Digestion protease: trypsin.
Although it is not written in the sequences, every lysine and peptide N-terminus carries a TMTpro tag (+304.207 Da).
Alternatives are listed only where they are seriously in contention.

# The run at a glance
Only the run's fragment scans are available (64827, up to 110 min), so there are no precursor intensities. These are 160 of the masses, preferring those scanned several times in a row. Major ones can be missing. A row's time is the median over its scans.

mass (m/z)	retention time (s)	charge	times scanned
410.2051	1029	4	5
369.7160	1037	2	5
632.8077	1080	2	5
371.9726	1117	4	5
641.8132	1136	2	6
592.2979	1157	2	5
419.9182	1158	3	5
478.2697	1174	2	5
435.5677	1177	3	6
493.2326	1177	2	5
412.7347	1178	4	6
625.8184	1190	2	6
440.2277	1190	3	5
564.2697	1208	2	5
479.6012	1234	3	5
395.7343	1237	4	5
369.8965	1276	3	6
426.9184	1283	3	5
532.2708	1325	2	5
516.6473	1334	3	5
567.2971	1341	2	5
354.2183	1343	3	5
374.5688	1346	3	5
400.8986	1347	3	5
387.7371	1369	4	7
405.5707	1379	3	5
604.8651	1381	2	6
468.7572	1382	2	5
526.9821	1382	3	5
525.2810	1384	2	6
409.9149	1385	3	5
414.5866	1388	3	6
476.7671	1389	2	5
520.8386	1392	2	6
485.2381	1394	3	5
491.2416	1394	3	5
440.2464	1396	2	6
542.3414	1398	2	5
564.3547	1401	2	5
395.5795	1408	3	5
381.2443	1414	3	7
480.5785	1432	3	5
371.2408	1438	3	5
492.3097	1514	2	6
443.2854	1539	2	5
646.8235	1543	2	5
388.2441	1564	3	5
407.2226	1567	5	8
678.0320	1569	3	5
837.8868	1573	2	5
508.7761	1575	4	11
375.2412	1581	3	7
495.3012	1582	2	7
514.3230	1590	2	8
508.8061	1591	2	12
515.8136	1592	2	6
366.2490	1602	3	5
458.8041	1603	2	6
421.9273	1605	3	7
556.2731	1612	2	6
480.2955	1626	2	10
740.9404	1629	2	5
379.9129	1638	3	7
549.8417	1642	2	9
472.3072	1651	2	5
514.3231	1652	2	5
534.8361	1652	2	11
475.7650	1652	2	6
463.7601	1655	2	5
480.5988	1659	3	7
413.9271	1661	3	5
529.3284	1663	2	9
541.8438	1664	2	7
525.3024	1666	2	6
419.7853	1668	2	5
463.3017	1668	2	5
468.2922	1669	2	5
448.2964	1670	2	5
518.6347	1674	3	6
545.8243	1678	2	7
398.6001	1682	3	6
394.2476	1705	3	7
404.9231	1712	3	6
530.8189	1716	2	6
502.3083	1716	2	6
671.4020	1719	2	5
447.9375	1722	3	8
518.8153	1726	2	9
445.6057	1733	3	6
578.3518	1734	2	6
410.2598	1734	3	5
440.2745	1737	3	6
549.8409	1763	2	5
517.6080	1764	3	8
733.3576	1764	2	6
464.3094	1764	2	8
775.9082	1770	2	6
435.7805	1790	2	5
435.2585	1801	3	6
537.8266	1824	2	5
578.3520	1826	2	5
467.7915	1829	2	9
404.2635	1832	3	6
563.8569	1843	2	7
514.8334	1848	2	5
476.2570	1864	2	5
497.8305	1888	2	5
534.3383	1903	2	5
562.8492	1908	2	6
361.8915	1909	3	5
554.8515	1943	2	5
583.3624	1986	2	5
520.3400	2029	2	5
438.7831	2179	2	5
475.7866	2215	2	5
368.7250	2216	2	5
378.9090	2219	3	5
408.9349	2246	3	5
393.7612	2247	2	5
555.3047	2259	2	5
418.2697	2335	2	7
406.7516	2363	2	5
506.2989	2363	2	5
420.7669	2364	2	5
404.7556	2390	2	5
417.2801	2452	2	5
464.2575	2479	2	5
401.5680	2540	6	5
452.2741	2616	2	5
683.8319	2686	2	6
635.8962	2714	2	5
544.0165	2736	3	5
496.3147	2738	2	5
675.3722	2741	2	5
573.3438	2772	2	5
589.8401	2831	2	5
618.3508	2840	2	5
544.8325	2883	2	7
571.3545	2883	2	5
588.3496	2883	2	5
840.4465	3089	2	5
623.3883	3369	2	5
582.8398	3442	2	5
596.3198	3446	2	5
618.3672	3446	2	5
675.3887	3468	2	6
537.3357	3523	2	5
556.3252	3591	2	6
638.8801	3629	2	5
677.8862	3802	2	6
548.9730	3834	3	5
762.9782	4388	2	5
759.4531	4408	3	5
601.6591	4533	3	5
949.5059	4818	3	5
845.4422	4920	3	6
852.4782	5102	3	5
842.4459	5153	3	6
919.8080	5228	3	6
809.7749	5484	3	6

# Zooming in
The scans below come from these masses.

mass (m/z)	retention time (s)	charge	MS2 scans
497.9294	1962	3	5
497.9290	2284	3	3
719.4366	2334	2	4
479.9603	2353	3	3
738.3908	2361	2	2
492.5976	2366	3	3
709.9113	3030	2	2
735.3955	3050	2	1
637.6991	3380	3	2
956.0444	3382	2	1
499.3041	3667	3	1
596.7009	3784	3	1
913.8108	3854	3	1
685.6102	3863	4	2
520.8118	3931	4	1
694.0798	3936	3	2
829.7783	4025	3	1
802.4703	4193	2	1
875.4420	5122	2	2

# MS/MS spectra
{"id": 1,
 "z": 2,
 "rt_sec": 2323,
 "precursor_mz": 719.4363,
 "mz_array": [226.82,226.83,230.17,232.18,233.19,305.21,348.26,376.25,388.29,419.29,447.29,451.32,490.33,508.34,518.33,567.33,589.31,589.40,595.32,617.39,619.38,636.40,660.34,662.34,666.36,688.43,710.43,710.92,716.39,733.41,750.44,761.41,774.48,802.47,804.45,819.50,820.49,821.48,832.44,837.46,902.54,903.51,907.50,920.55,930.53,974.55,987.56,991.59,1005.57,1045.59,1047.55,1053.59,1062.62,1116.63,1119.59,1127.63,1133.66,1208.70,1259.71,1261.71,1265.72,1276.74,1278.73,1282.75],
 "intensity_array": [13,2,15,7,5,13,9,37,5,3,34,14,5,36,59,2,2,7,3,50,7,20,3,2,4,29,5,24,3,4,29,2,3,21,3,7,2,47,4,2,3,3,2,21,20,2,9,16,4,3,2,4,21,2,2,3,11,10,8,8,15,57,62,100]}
Proposed peptide: AAAVANQGK (very high, 99%)
Assignments:
305.21	intact tag
348.26	a1
376.25	b1
419.29	a2
447.29	b2
451.32	y1
490.33	a3
508.34	y2
518.33	b3
589.40	a4
617.39	b4
619.38	y3-NH3
636.40	y3
688.43	b5
710.43	p-H2O++
710.92	p-NH3++
733.41	y4-NH3
750.44	y4
774.48	a6
802.47	b6
804.45	y5-NH3
821.48	y5
902.54	a7
920.55	y6
930.53	b7
974.55	y7-NH3
987.56	b8
991.59	y7
1045.59	y8-NH3
1062.62	y8

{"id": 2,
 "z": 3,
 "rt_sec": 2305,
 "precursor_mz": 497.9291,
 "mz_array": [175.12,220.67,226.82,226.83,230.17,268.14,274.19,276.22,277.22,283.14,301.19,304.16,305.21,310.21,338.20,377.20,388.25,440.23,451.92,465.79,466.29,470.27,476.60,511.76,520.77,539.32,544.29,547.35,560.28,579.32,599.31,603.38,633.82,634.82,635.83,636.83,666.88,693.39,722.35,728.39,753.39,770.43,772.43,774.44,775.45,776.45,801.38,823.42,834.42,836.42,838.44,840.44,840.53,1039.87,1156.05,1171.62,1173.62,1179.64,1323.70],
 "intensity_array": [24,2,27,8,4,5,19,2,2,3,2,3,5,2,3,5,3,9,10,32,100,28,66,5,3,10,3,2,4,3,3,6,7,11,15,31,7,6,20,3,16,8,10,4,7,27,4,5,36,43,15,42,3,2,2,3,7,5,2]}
Proposed peptide: M[Oxidation]MRPGEPPTR (moderate, 80%); or MM[Oxidation]RPGEPPTR (very low, 10%)
Assignments (best match):
175.12	y1
305.21	intact tag
377.20	y7++
470.27	y4
476.60	p-CH4SO+++
511.76	b6++
520.77	y9++
560.28	b7++
599.31	y5
753.39	y7

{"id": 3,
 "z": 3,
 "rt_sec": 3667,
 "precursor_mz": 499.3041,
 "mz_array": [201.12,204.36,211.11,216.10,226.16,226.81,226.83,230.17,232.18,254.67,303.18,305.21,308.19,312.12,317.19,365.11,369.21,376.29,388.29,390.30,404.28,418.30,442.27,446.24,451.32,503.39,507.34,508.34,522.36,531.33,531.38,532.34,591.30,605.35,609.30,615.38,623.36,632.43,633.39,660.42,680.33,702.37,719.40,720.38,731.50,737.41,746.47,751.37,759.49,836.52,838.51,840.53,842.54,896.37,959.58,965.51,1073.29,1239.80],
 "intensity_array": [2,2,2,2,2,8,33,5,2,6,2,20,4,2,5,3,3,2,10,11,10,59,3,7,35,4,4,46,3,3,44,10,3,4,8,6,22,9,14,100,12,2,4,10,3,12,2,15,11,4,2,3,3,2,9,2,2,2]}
Proposed peptide: LIEVNN[Deamidated]GK (very high, 99%)
Assignments:
226.16	y1++
254.67	y2++
305.21	intact tag
369.21	y4++
390.30	a1
418.30	b1
451.32	y1
503.39	a2
508.34	y2
531.38	b2
605.35	y3-H2O
623.36	y3
632.43	a3
660.42	b3
719.40	y4-H2O
720.38	y4-NH3
731.50	a4
737.41	y4
759.49	b4
965.51	y6

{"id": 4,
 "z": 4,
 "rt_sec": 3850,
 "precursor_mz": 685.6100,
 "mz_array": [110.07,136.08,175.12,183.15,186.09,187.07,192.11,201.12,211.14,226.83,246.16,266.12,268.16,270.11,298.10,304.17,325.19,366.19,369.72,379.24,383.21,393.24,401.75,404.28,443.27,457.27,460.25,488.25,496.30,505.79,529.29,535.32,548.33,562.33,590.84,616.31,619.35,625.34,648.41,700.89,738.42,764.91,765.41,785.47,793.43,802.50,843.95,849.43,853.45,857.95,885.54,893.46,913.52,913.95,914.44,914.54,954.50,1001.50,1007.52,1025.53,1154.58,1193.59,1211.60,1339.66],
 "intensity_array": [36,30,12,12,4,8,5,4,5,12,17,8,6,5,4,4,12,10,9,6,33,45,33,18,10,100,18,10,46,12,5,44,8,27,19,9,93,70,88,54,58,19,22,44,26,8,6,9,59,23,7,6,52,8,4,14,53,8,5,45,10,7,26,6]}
Proposed peptide: VMIHQPLGGYQGQ[Deamidated]ATDIEIHAR (very high, 99%)
Assignments:
110.07	imm H
136.08	imm Y
175.12	y1
183.15	int. PL-CO
186.09	int. QG
187.07	int. GQ[Deamidated]
192.11	y3++
211.14	int. PL
246.16	y2
266.12	int. HQ
268.16	int. PLG
304.17	y5-H2O++
325.19	int. PLGG
366.19	y3-NH3
369.72	y6++
383.21	y3
393.24	b4++
404.28	b1
457.27	b5++
488.25	int. PLGGY
496.30	y4
505.79	b6++
535.32	b2
562.33	b7++
590.84	b8++
616.31	int. PLGGYQ
619.35	b9++
625.34	y5
648.41	b3
700.89	b10++
738.42	y6
764.91	b11++
765.41	b11++ isotope
785.47	b4
793.43	b12++
849.43	b13-NH3++
853.45	y7
857.95	b13++
893.46	b14++
913.52	b5
913.95	y17++
954.50	y8
1001.50	b16++
1007.52	y9-H2O
1025.53	y9
1154.58	y10
1193.59	y11-H2O
1211.60	y11
1339.66	y12

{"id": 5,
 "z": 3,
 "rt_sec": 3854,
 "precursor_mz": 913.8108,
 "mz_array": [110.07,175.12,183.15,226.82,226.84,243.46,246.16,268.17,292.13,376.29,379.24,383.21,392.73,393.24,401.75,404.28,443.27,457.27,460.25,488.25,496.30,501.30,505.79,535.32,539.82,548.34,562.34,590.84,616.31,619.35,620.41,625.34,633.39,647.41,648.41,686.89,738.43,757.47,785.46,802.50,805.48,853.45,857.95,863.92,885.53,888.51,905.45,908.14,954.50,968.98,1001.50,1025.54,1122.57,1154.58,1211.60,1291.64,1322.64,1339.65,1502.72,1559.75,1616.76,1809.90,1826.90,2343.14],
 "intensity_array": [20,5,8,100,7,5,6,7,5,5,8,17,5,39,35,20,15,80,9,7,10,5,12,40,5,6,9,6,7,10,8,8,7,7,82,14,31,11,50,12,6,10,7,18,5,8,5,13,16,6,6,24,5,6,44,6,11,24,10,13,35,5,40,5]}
The same neutral mass as scan 4, in a different charge state and at about the same time. Shared peaks include scan 4's y5, y6, y7, y8, y9, y10, y11 and y12.
Proposed peptide: VMIHQPLGGYQGQ[Deamidated]ATDIEIHAR (very high, 99%)
Assignments:
110.07	imm H
175.12	y1
246.16	y2
268.17	int. PLG
292.13	int. YQ
376.29	a1
383.21	y3
393.24	b4++
404.28	b1
457.27	b5++
488.25	int. PLGGY
496.30	y4
505.79	b6++
535.32	b2
562.34	b7++
590.84	b8++
616.31	int. PLGGYQ
619.35	b9++
620.41	a3
625.34	y5
648.41	b3
738.43	y6
757.47	a4
785.46	b4
853.45	y7
857.95	b13++
905.45	y17-NH3++
908.14	p-NH3+++
954.50	y8
968.98	y18-H2O++
1001.50	b16++
1025.54	y9
1122.57	b18++
1154.58	y10
1211.60	y11
1322.64	y12-NH3
1339.65	y12
1502.72	y13
1559.75	y14
1616.76	y15
1826.90	y17

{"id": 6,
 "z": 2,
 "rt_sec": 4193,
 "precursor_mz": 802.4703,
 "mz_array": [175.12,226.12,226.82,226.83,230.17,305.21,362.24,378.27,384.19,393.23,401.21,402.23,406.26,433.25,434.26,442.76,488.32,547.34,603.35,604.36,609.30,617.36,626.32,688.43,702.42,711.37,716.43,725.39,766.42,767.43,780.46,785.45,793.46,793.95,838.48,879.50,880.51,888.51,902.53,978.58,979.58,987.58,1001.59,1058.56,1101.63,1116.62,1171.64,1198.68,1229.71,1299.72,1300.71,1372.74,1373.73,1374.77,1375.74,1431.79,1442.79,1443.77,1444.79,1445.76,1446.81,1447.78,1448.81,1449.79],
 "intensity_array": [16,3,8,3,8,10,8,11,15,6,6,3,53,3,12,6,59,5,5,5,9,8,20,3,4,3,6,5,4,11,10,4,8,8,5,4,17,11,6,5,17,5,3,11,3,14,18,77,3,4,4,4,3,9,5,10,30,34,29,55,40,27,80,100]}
Proposed peptide: TPNVSVVDLTVR (very high, 99%)
Assignments:
175.12	y1
305.21	intact tag
378.27	a1
406.26	b1
488.32	y4
603.35	y5
617.36	b3
688.43	a4
702.42	y6
716.43	b4
785.45	b5-H2O
793.46	p-H2O++
793.95	p-NH3++
888.51	y8
902.53	b6
987.58	y9
1001.59	b7
1101.63	y10
1116.62	b8
1198.68	y11
1229.71	b9

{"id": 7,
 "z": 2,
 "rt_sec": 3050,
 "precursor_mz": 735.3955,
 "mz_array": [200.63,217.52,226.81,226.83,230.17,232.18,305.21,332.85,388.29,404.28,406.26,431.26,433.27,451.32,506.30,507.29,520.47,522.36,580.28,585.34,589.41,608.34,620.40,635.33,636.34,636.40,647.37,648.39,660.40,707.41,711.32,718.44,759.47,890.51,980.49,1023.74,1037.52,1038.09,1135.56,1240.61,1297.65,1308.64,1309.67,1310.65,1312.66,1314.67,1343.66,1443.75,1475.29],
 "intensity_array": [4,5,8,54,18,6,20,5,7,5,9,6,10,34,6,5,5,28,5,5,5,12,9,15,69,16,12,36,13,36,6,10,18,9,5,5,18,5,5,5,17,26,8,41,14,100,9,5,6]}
Proposed peptide: QGGLVMQNYR (high, 90%)
Assignments:
305.21	intact tag
433.27	b1
580.28	y4
660.40	b4
711.32	y5
759.47	b5
890.51	b6
980.49	y8
1037.52	y9

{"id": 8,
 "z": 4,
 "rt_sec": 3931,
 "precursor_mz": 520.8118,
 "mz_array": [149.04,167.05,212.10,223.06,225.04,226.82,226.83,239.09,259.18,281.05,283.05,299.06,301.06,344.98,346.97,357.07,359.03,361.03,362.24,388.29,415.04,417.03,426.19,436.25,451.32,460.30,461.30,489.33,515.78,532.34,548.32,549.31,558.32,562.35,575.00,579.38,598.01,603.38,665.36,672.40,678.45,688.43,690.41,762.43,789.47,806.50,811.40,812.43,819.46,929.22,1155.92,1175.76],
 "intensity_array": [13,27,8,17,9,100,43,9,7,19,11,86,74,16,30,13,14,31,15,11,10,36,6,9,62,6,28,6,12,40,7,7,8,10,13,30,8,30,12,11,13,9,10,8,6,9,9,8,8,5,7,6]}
Proposed peptide: GVAASEQTLIQVQK (very high, 99%)
Assignments:
362.24	b1
451.32	y1
460.30	y5++
461.30	b2
532.34	b3
562.35	y2-NH3
579.38	y2
603.38	b4
672.40	b5-H2O
678.45	y3
690.41	b5
789.47	y4-NH3
806.50	y4
819.46	b6

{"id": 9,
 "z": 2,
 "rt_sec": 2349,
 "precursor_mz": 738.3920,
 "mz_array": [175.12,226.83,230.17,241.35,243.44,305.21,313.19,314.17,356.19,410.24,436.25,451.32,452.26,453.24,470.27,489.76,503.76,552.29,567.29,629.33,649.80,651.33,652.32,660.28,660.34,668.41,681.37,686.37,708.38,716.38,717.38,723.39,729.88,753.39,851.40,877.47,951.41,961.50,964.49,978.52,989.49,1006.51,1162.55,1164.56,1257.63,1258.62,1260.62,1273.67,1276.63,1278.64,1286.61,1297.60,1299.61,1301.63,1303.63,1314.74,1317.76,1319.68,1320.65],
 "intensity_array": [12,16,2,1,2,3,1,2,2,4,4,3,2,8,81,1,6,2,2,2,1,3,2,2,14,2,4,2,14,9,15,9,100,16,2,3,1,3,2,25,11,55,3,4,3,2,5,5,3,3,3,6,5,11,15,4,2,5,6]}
Proposed peptide: MMRPGEPPTR (very high, 99%)
Assignments:
175.12	y1
305.21	intact tag
356.19	y3-NH3
436.25	b1
452.26	y4-H2O
453.24	y4-NH3
470.27	y4
503.76	b6++
552.29	b7++
567.29	b2
651.33	b9++
723.39	b3
729.88	p-NH3++
753.39	y7
877.47	b5
978.52	a6
989.49	b6-NH3
1006.51	b6

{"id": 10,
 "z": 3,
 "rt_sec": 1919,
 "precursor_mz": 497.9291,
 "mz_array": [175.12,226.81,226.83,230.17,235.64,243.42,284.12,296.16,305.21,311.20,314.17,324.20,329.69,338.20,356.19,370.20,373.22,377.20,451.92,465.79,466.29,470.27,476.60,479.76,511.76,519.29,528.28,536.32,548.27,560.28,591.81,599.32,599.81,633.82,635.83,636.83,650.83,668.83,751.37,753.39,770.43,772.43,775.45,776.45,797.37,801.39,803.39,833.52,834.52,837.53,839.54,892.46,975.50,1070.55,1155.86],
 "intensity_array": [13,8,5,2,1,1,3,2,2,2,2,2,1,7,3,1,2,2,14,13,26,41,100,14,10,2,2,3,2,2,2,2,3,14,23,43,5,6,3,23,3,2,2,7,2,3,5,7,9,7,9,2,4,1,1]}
Compared with scan 9, the neutral mass is about 16.00 Da heavier. The peaks in common include scan 9's y1, y4 and y7. Shifted by that mass, divided by the ion's charge: that scan's b6++ to 511.76, b7++ to 560.28.
Proposed peptide: M[Oxidation]MRPGEPPTR (low, 55%); or MM[Oxidation]RPGEPPTR (low, 45%)
Assignments (best match):
175.12	y1
235.64	y4++
284.12	int. PGE
296.16	int. PPT
305.21	intact tag
356.19	y3-NH3
370.20	b3++
373.22	y3
377.20	y7++
470.27	y4
476.60	p-CH4SO+++
511.76	b6++
519.29	b2-CH4SO
560.28	b7++
599.32	y5
753.39	y7
892.46	y8-NH3

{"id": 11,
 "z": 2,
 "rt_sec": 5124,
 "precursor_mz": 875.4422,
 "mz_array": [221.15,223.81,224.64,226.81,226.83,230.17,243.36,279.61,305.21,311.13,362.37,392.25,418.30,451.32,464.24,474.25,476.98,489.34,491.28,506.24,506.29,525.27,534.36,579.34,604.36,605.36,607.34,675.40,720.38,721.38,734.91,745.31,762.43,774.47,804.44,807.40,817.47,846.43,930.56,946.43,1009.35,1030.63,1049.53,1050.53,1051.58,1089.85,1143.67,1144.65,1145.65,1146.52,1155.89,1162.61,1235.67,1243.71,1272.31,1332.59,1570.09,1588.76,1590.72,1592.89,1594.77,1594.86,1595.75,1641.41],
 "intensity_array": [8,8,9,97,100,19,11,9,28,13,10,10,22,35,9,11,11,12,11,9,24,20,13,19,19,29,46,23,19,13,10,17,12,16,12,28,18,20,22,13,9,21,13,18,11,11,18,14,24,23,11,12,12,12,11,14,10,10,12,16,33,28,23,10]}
Proposed peptide: LADAEFFFNTDR (high, 90%)
Assignments:
305.21	intact tag
418.30	b1
489.34	b2
604.36	b3
675.40	b4
804.44	b5
946.43	y7
1146.52	y9
1332.59	y11

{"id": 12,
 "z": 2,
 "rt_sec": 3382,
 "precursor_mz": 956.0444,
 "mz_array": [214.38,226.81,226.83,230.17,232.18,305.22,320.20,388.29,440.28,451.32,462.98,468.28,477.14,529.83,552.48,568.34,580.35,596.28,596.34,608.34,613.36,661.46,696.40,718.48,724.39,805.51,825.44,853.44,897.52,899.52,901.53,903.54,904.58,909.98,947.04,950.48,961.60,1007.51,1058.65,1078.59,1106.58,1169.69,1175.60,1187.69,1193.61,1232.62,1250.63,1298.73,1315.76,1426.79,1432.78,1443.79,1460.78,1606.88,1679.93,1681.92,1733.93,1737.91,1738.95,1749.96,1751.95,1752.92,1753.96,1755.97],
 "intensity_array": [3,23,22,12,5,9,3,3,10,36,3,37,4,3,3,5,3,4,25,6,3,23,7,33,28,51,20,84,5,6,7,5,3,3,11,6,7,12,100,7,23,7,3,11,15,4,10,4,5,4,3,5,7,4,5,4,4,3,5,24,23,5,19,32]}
Proposed peptide: YQQEPGVSGPLK (very high, 99%)
Assignments:
305.22	intact tag
440.28	a1
451.32	y1
468.28	b1
529.83	y8++
568.34	a2
596.34	b2
661.46	y3
696.40	a3
718.48	y4
724.39	b3
805.51	y5
825.44	a4
853.44	b4
904.58	y6
947.04	p-H2O++
950.48	b5
961.60	y7
1007.51	b6
1058.65	y8
1078.59	a7
1106.58	b7
1169.69	y9-H2O
1175.60	b8-H2O
1187.69	y9
1193.61	b8
1232.62	b9-H2O
1250.63	b9
1298.73	y10-NH3
1315.76	y10
1426.79	y11-NH3
1432.78	a11
1460.78	b11

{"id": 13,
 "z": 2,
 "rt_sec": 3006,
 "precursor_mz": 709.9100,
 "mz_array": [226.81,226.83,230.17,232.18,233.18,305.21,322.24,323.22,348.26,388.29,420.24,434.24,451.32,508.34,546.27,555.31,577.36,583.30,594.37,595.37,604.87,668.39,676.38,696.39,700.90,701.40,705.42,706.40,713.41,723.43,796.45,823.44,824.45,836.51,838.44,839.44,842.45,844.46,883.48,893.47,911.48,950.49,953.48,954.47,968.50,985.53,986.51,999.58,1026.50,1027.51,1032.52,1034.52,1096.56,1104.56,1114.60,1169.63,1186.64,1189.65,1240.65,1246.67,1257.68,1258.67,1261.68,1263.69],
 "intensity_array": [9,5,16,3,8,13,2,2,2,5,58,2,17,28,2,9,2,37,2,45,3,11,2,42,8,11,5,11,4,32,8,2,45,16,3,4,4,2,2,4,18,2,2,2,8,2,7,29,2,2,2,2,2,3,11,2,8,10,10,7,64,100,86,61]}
Proposed peptide: DYLQSGK (very high, 99%)
Assignments:
305.21	intact tag
420.24	b1
451.32	y1
508.34	y2
555.31	a2
577.36	y3-H2O
583.30	b2
595.37	y3
668.39	a3
696.39	b3
700.90	p-H2O++
701.40	p-NH3++
705.42	y4-H2O
706.40	y4-NH3
723.43	y4
796.45	a4
824.45	b4
836.51	y5
883.48	a5
893.47	b5-H2O
911.48	b5
950.49	b6-H2O
968.50	b6
999.58	y6

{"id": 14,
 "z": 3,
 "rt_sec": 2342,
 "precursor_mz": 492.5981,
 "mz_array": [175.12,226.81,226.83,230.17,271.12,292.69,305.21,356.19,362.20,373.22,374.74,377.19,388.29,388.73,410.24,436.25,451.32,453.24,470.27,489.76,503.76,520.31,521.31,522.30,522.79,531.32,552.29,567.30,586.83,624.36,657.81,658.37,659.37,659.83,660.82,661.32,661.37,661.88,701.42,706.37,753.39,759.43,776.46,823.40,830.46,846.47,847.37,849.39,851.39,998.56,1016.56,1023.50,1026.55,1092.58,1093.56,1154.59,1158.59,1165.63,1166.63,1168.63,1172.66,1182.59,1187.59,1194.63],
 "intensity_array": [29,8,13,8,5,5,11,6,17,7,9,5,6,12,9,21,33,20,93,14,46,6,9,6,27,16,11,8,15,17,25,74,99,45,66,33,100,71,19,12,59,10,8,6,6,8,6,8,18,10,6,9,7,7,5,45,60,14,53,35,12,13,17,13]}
The same neutral mass as scan 9, at another charge and at about the same time. Shared peaks include that scan's b1, b2, b6++, b7++, y1, y4 and y7.
Proposed peptide: MMRPGEPPTR (very high, 99%)
Assignments:
175.12	y1
305.21	intact tag
356.19	y3-NH3
362.20	b3++
373.22	y3
377.19	y7++
436.25	b1
453.24	y4-NH3
470.27	y4
503.76	b6++
552.29	b7++
567.30	b2
706.37	b3-NH3
753.39	y7
1023.50	y9-NH3
Likely co-fragmented peptide: RSVESYK/3 at m/z 492.96, with y1 451.32, y3 701.42, b4 776.46, y4 830.46, y6 1016.56, b6 1026.55

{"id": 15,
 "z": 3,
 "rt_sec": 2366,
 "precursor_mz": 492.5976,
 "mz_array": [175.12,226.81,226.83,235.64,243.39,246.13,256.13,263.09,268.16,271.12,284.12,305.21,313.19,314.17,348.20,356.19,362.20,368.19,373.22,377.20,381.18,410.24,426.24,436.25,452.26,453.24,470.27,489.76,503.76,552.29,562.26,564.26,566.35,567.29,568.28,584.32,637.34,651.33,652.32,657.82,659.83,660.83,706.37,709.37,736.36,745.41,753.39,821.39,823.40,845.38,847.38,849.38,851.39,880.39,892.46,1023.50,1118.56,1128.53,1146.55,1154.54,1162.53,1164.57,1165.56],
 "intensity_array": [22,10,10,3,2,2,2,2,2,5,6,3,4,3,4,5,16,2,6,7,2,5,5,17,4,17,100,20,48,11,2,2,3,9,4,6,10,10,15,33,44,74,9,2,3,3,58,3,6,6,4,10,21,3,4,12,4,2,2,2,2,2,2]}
The same precursor as scan 14 and at about the same time. Recurring here: scan 14's b3++, b6++, b7++, y1, y3, y4, y7 and y7++.
Proposed peptide: MMRPGEPPTR (very high, 99%)
Assignments:
175.12	y1
235.64	y4++
284.12	int. PGE
305.21	intact tag
356.19	y3-NH3
362.20	b3++
368.19	y7-H2O++
373.22	y3
377.20	y7++
381.18	int. PGEP
436.25	b1
452.26	y4-H2O
453.24	y4-NH3
470.27	y4
503.76	b6++
552.29	b7++
567.29	b2
706.37	b3-NH3
736.36	y7-NH3
753.39	y7
892.46	y8-NH3
1023.50	y9-NH3

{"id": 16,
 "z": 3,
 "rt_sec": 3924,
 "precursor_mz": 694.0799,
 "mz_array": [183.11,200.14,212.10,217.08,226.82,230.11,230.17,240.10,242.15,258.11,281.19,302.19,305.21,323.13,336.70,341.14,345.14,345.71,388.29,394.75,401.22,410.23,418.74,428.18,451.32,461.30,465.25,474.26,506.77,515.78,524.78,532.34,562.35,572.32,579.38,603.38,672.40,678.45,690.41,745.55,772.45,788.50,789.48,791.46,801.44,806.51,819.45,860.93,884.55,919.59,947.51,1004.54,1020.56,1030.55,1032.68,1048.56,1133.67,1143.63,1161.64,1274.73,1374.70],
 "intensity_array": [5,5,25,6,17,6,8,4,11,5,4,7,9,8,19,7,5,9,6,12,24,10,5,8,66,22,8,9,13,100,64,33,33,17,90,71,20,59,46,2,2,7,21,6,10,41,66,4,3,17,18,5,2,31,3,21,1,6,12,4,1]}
Same neutral mass as scan 8, in a different charge state and at about the same time. Recurring here: that scan's b3, b4, b5, b6, y1, y2, y3 and y4.
Proposed peptide: GVAASEQTLIQVQK (very high, 99%)
Assignments:
212.10	int. QT-H2O
217.08	int. SE
230.11	int. QT
240.10	int. EQ-H2O
242.15	int. IQ
258.11	int. EQ
305.21	intact tag
345.14	int. SEQ
451.32	y1
461.30	b2
532.34	b3
562.35	y2-NH3
579.38	y2
603.38	b4
672.40	b5-H2O
678.45	y3
690.41	b5
788.50	y4-H2O
789.48	y4-NH3
791.46	a6
801.44	b6-H2O
806.51	y4
819.45	b6
919.59	y5
947.51	b7
1020.56	a8
1030.55	b8-H2O
1032.68	y6
1048.56	b8
1143.63	b9-H2O
1161.64	b9
1274.73	b10

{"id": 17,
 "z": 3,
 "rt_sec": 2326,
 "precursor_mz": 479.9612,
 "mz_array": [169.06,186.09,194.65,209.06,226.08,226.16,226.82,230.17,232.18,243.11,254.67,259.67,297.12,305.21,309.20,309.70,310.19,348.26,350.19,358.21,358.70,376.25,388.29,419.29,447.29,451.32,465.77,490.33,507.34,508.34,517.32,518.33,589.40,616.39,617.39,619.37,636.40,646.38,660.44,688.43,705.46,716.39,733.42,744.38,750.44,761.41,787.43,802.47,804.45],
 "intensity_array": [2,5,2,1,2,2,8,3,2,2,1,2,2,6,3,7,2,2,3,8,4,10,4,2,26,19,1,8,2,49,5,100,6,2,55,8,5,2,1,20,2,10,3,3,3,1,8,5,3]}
Same neutral mass as scan 1, in a different charge state and at about the same time. Shared peaks include scan 1's b3, b4, b5, b6, y1, y2, y3 and y4.
Proposed peptide: AAAVANQGK (very high, 99%)
Assignments:
186.09	int. AN
226.16	y1++
243.11	int. NQ
254.67	y2++
305.21	intact tag
310.19	y3-NH3++
348.26	a1
376.25	b1
419.29	a2
447.29	b2
451.32	y1
490.33	a3
508.34	y2
518.33	b3
589.40	a4
617.39	b4
619.37	y3-NH3
636.40	y3
660.44	a5
688.43	b5
733.42	y4-NH3
750.44	y4
802.47	b6
804.45	y5-NH3

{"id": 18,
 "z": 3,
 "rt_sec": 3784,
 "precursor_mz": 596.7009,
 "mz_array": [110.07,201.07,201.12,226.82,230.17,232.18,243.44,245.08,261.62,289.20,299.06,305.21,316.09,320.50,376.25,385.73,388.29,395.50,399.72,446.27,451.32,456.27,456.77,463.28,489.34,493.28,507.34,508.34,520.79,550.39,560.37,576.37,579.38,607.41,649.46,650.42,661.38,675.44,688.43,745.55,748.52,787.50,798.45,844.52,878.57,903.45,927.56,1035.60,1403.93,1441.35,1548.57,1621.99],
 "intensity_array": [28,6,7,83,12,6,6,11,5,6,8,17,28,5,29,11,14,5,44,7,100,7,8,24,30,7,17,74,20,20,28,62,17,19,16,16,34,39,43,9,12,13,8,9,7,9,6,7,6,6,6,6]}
Proposed peptide: IGGEHIEVVVK (high, 95%)
Assignments:
110.07	imm H
305.21	intact tag
399.72	b5++
451.32	y1
456.27	b6++
456.77	b6++ isotope
520.79	b7++
550.39	y2
649.46	y3
661.38	b4
748.52	y4
798.45	b5

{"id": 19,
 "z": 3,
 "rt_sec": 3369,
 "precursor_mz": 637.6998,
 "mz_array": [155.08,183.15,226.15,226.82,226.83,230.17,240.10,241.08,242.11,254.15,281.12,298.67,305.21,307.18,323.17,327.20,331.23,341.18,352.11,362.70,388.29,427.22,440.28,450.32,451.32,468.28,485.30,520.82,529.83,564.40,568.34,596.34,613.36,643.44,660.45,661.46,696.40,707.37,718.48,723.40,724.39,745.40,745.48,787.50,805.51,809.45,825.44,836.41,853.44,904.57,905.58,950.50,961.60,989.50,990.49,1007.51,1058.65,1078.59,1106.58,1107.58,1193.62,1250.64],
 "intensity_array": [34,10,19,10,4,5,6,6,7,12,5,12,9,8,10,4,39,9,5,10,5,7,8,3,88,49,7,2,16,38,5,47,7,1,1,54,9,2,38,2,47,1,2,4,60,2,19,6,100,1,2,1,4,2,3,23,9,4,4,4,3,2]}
Same neutral mass as scan 12, in a different charge state and at about the same time. The peaks in common include scan 12's y1, y3, y4, y5, y6, y7, y8 and y8++.
Proposed peptide: YQQEPGVSGPLK (very high, 99%)
Assignments:
155.08	int. PG
242.11	int. SGP
254.15	int. PGV
305.21	intact tag
331.23	y3++
341.18	int. PGVS
440.28	a1
451.32	y1
468.28	b1
520.82	y8-H2O++
529.83	y8++
564.40	y2
568.34	a2
596.34	b2
643.44	y3-H2O
661.46	y3
696.40	a3
707.37	b3-NH3
718.48	y4
724.39	b3
787.50	y5-H2O
805.51	y5
825.44	a4
836.41	b4-NH3
853.44	b4
904.57	y6
950.50	b5
961.60	y7
989.50	b6-H2O
990.49	b6-NH3
1007.51	b6
1058.65	y8
1078.59	a7
1106.58	b7
1107.58	b7 isotope
1193.62	b8
1250.64	b9

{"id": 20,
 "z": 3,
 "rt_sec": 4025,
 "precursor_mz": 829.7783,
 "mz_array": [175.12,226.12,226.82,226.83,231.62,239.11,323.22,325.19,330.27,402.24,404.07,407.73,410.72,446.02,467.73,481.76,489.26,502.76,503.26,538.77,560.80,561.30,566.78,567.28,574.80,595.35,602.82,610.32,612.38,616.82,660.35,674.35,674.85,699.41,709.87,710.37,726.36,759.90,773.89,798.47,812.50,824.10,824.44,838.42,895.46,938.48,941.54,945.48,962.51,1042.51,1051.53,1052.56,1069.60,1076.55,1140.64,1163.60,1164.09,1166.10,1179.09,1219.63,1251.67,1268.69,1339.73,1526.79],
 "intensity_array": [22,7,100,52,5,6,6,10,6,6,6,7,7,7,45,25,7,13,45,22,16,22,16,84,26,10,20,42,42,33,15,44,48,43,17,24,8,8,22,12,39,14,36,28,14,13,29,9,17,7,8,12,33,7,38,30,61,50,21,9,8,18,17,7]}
Proposed peptide: RQNQMWAQAQELSPQVIR (very high, 99%)
Assignments:
175.12	y1
325.19	int. PQV
407.73	b4-NH3++
481.76	b5++
574.80	b6++
595.35	y5-NH3
610.32	b7++
612.38	y5
674.35	b8++
674.85	b8++ isotope
699.41	y6
709.87	b9++
710.37	b9++ isotope
773.89	b10++
812.50	y7
824.10	p-NH3+++
824.44	p-NH3+++ isotope
838.42	b11++
938.48	b13++
941.54	y8
945.48	b5-NH3
962.51	b5
1042.51	b15-NH3++
1052.56	y9-NH3
1069.60	y9
1140.64	y10
1219.63	b7
1251.67	y11-NH3
1268.69	y11
1339.73	y12

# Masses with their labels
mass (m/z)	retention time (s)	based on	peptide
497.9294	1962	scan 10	M[Oxidation]MRPGEPPTR (site uncertain)
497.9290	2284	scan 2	M[Oxidation]MRPGEPPTR (site uncertain)
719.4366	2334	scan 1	AAAVANQGK
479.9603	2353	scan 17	AAAVANQGK
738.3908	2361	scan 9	MMRPGEPPTR
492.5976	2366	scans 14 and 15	MMRPGEPPTR
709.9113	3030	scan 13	DYLQSGK
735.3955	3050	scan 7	QGGLVMQNYR
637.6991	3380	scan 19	YQQEPGVSGPLK
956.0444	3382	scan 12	YQQEPGVSGPLK
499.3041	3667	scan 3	LIEVNN[Deamidated]GK
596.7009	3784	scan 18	IGGEHIEVVVK
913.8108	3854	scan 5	VMIHQPLGGYQGQ[Deamidated]ATDIEIHAR
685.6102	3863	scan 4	VMIHQPLGGYQGQ[Deamidated]ATDIEIHAR
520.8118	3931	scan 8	GVAASEQTLIQVQK
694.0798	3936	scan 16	GVAASEQTLIQVQK
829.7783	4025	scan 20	RQNQMWAQAQELSPQVIR
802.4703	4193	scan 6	TPNVSVVDLTVR
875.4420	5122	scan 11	LADAEFFFNTDR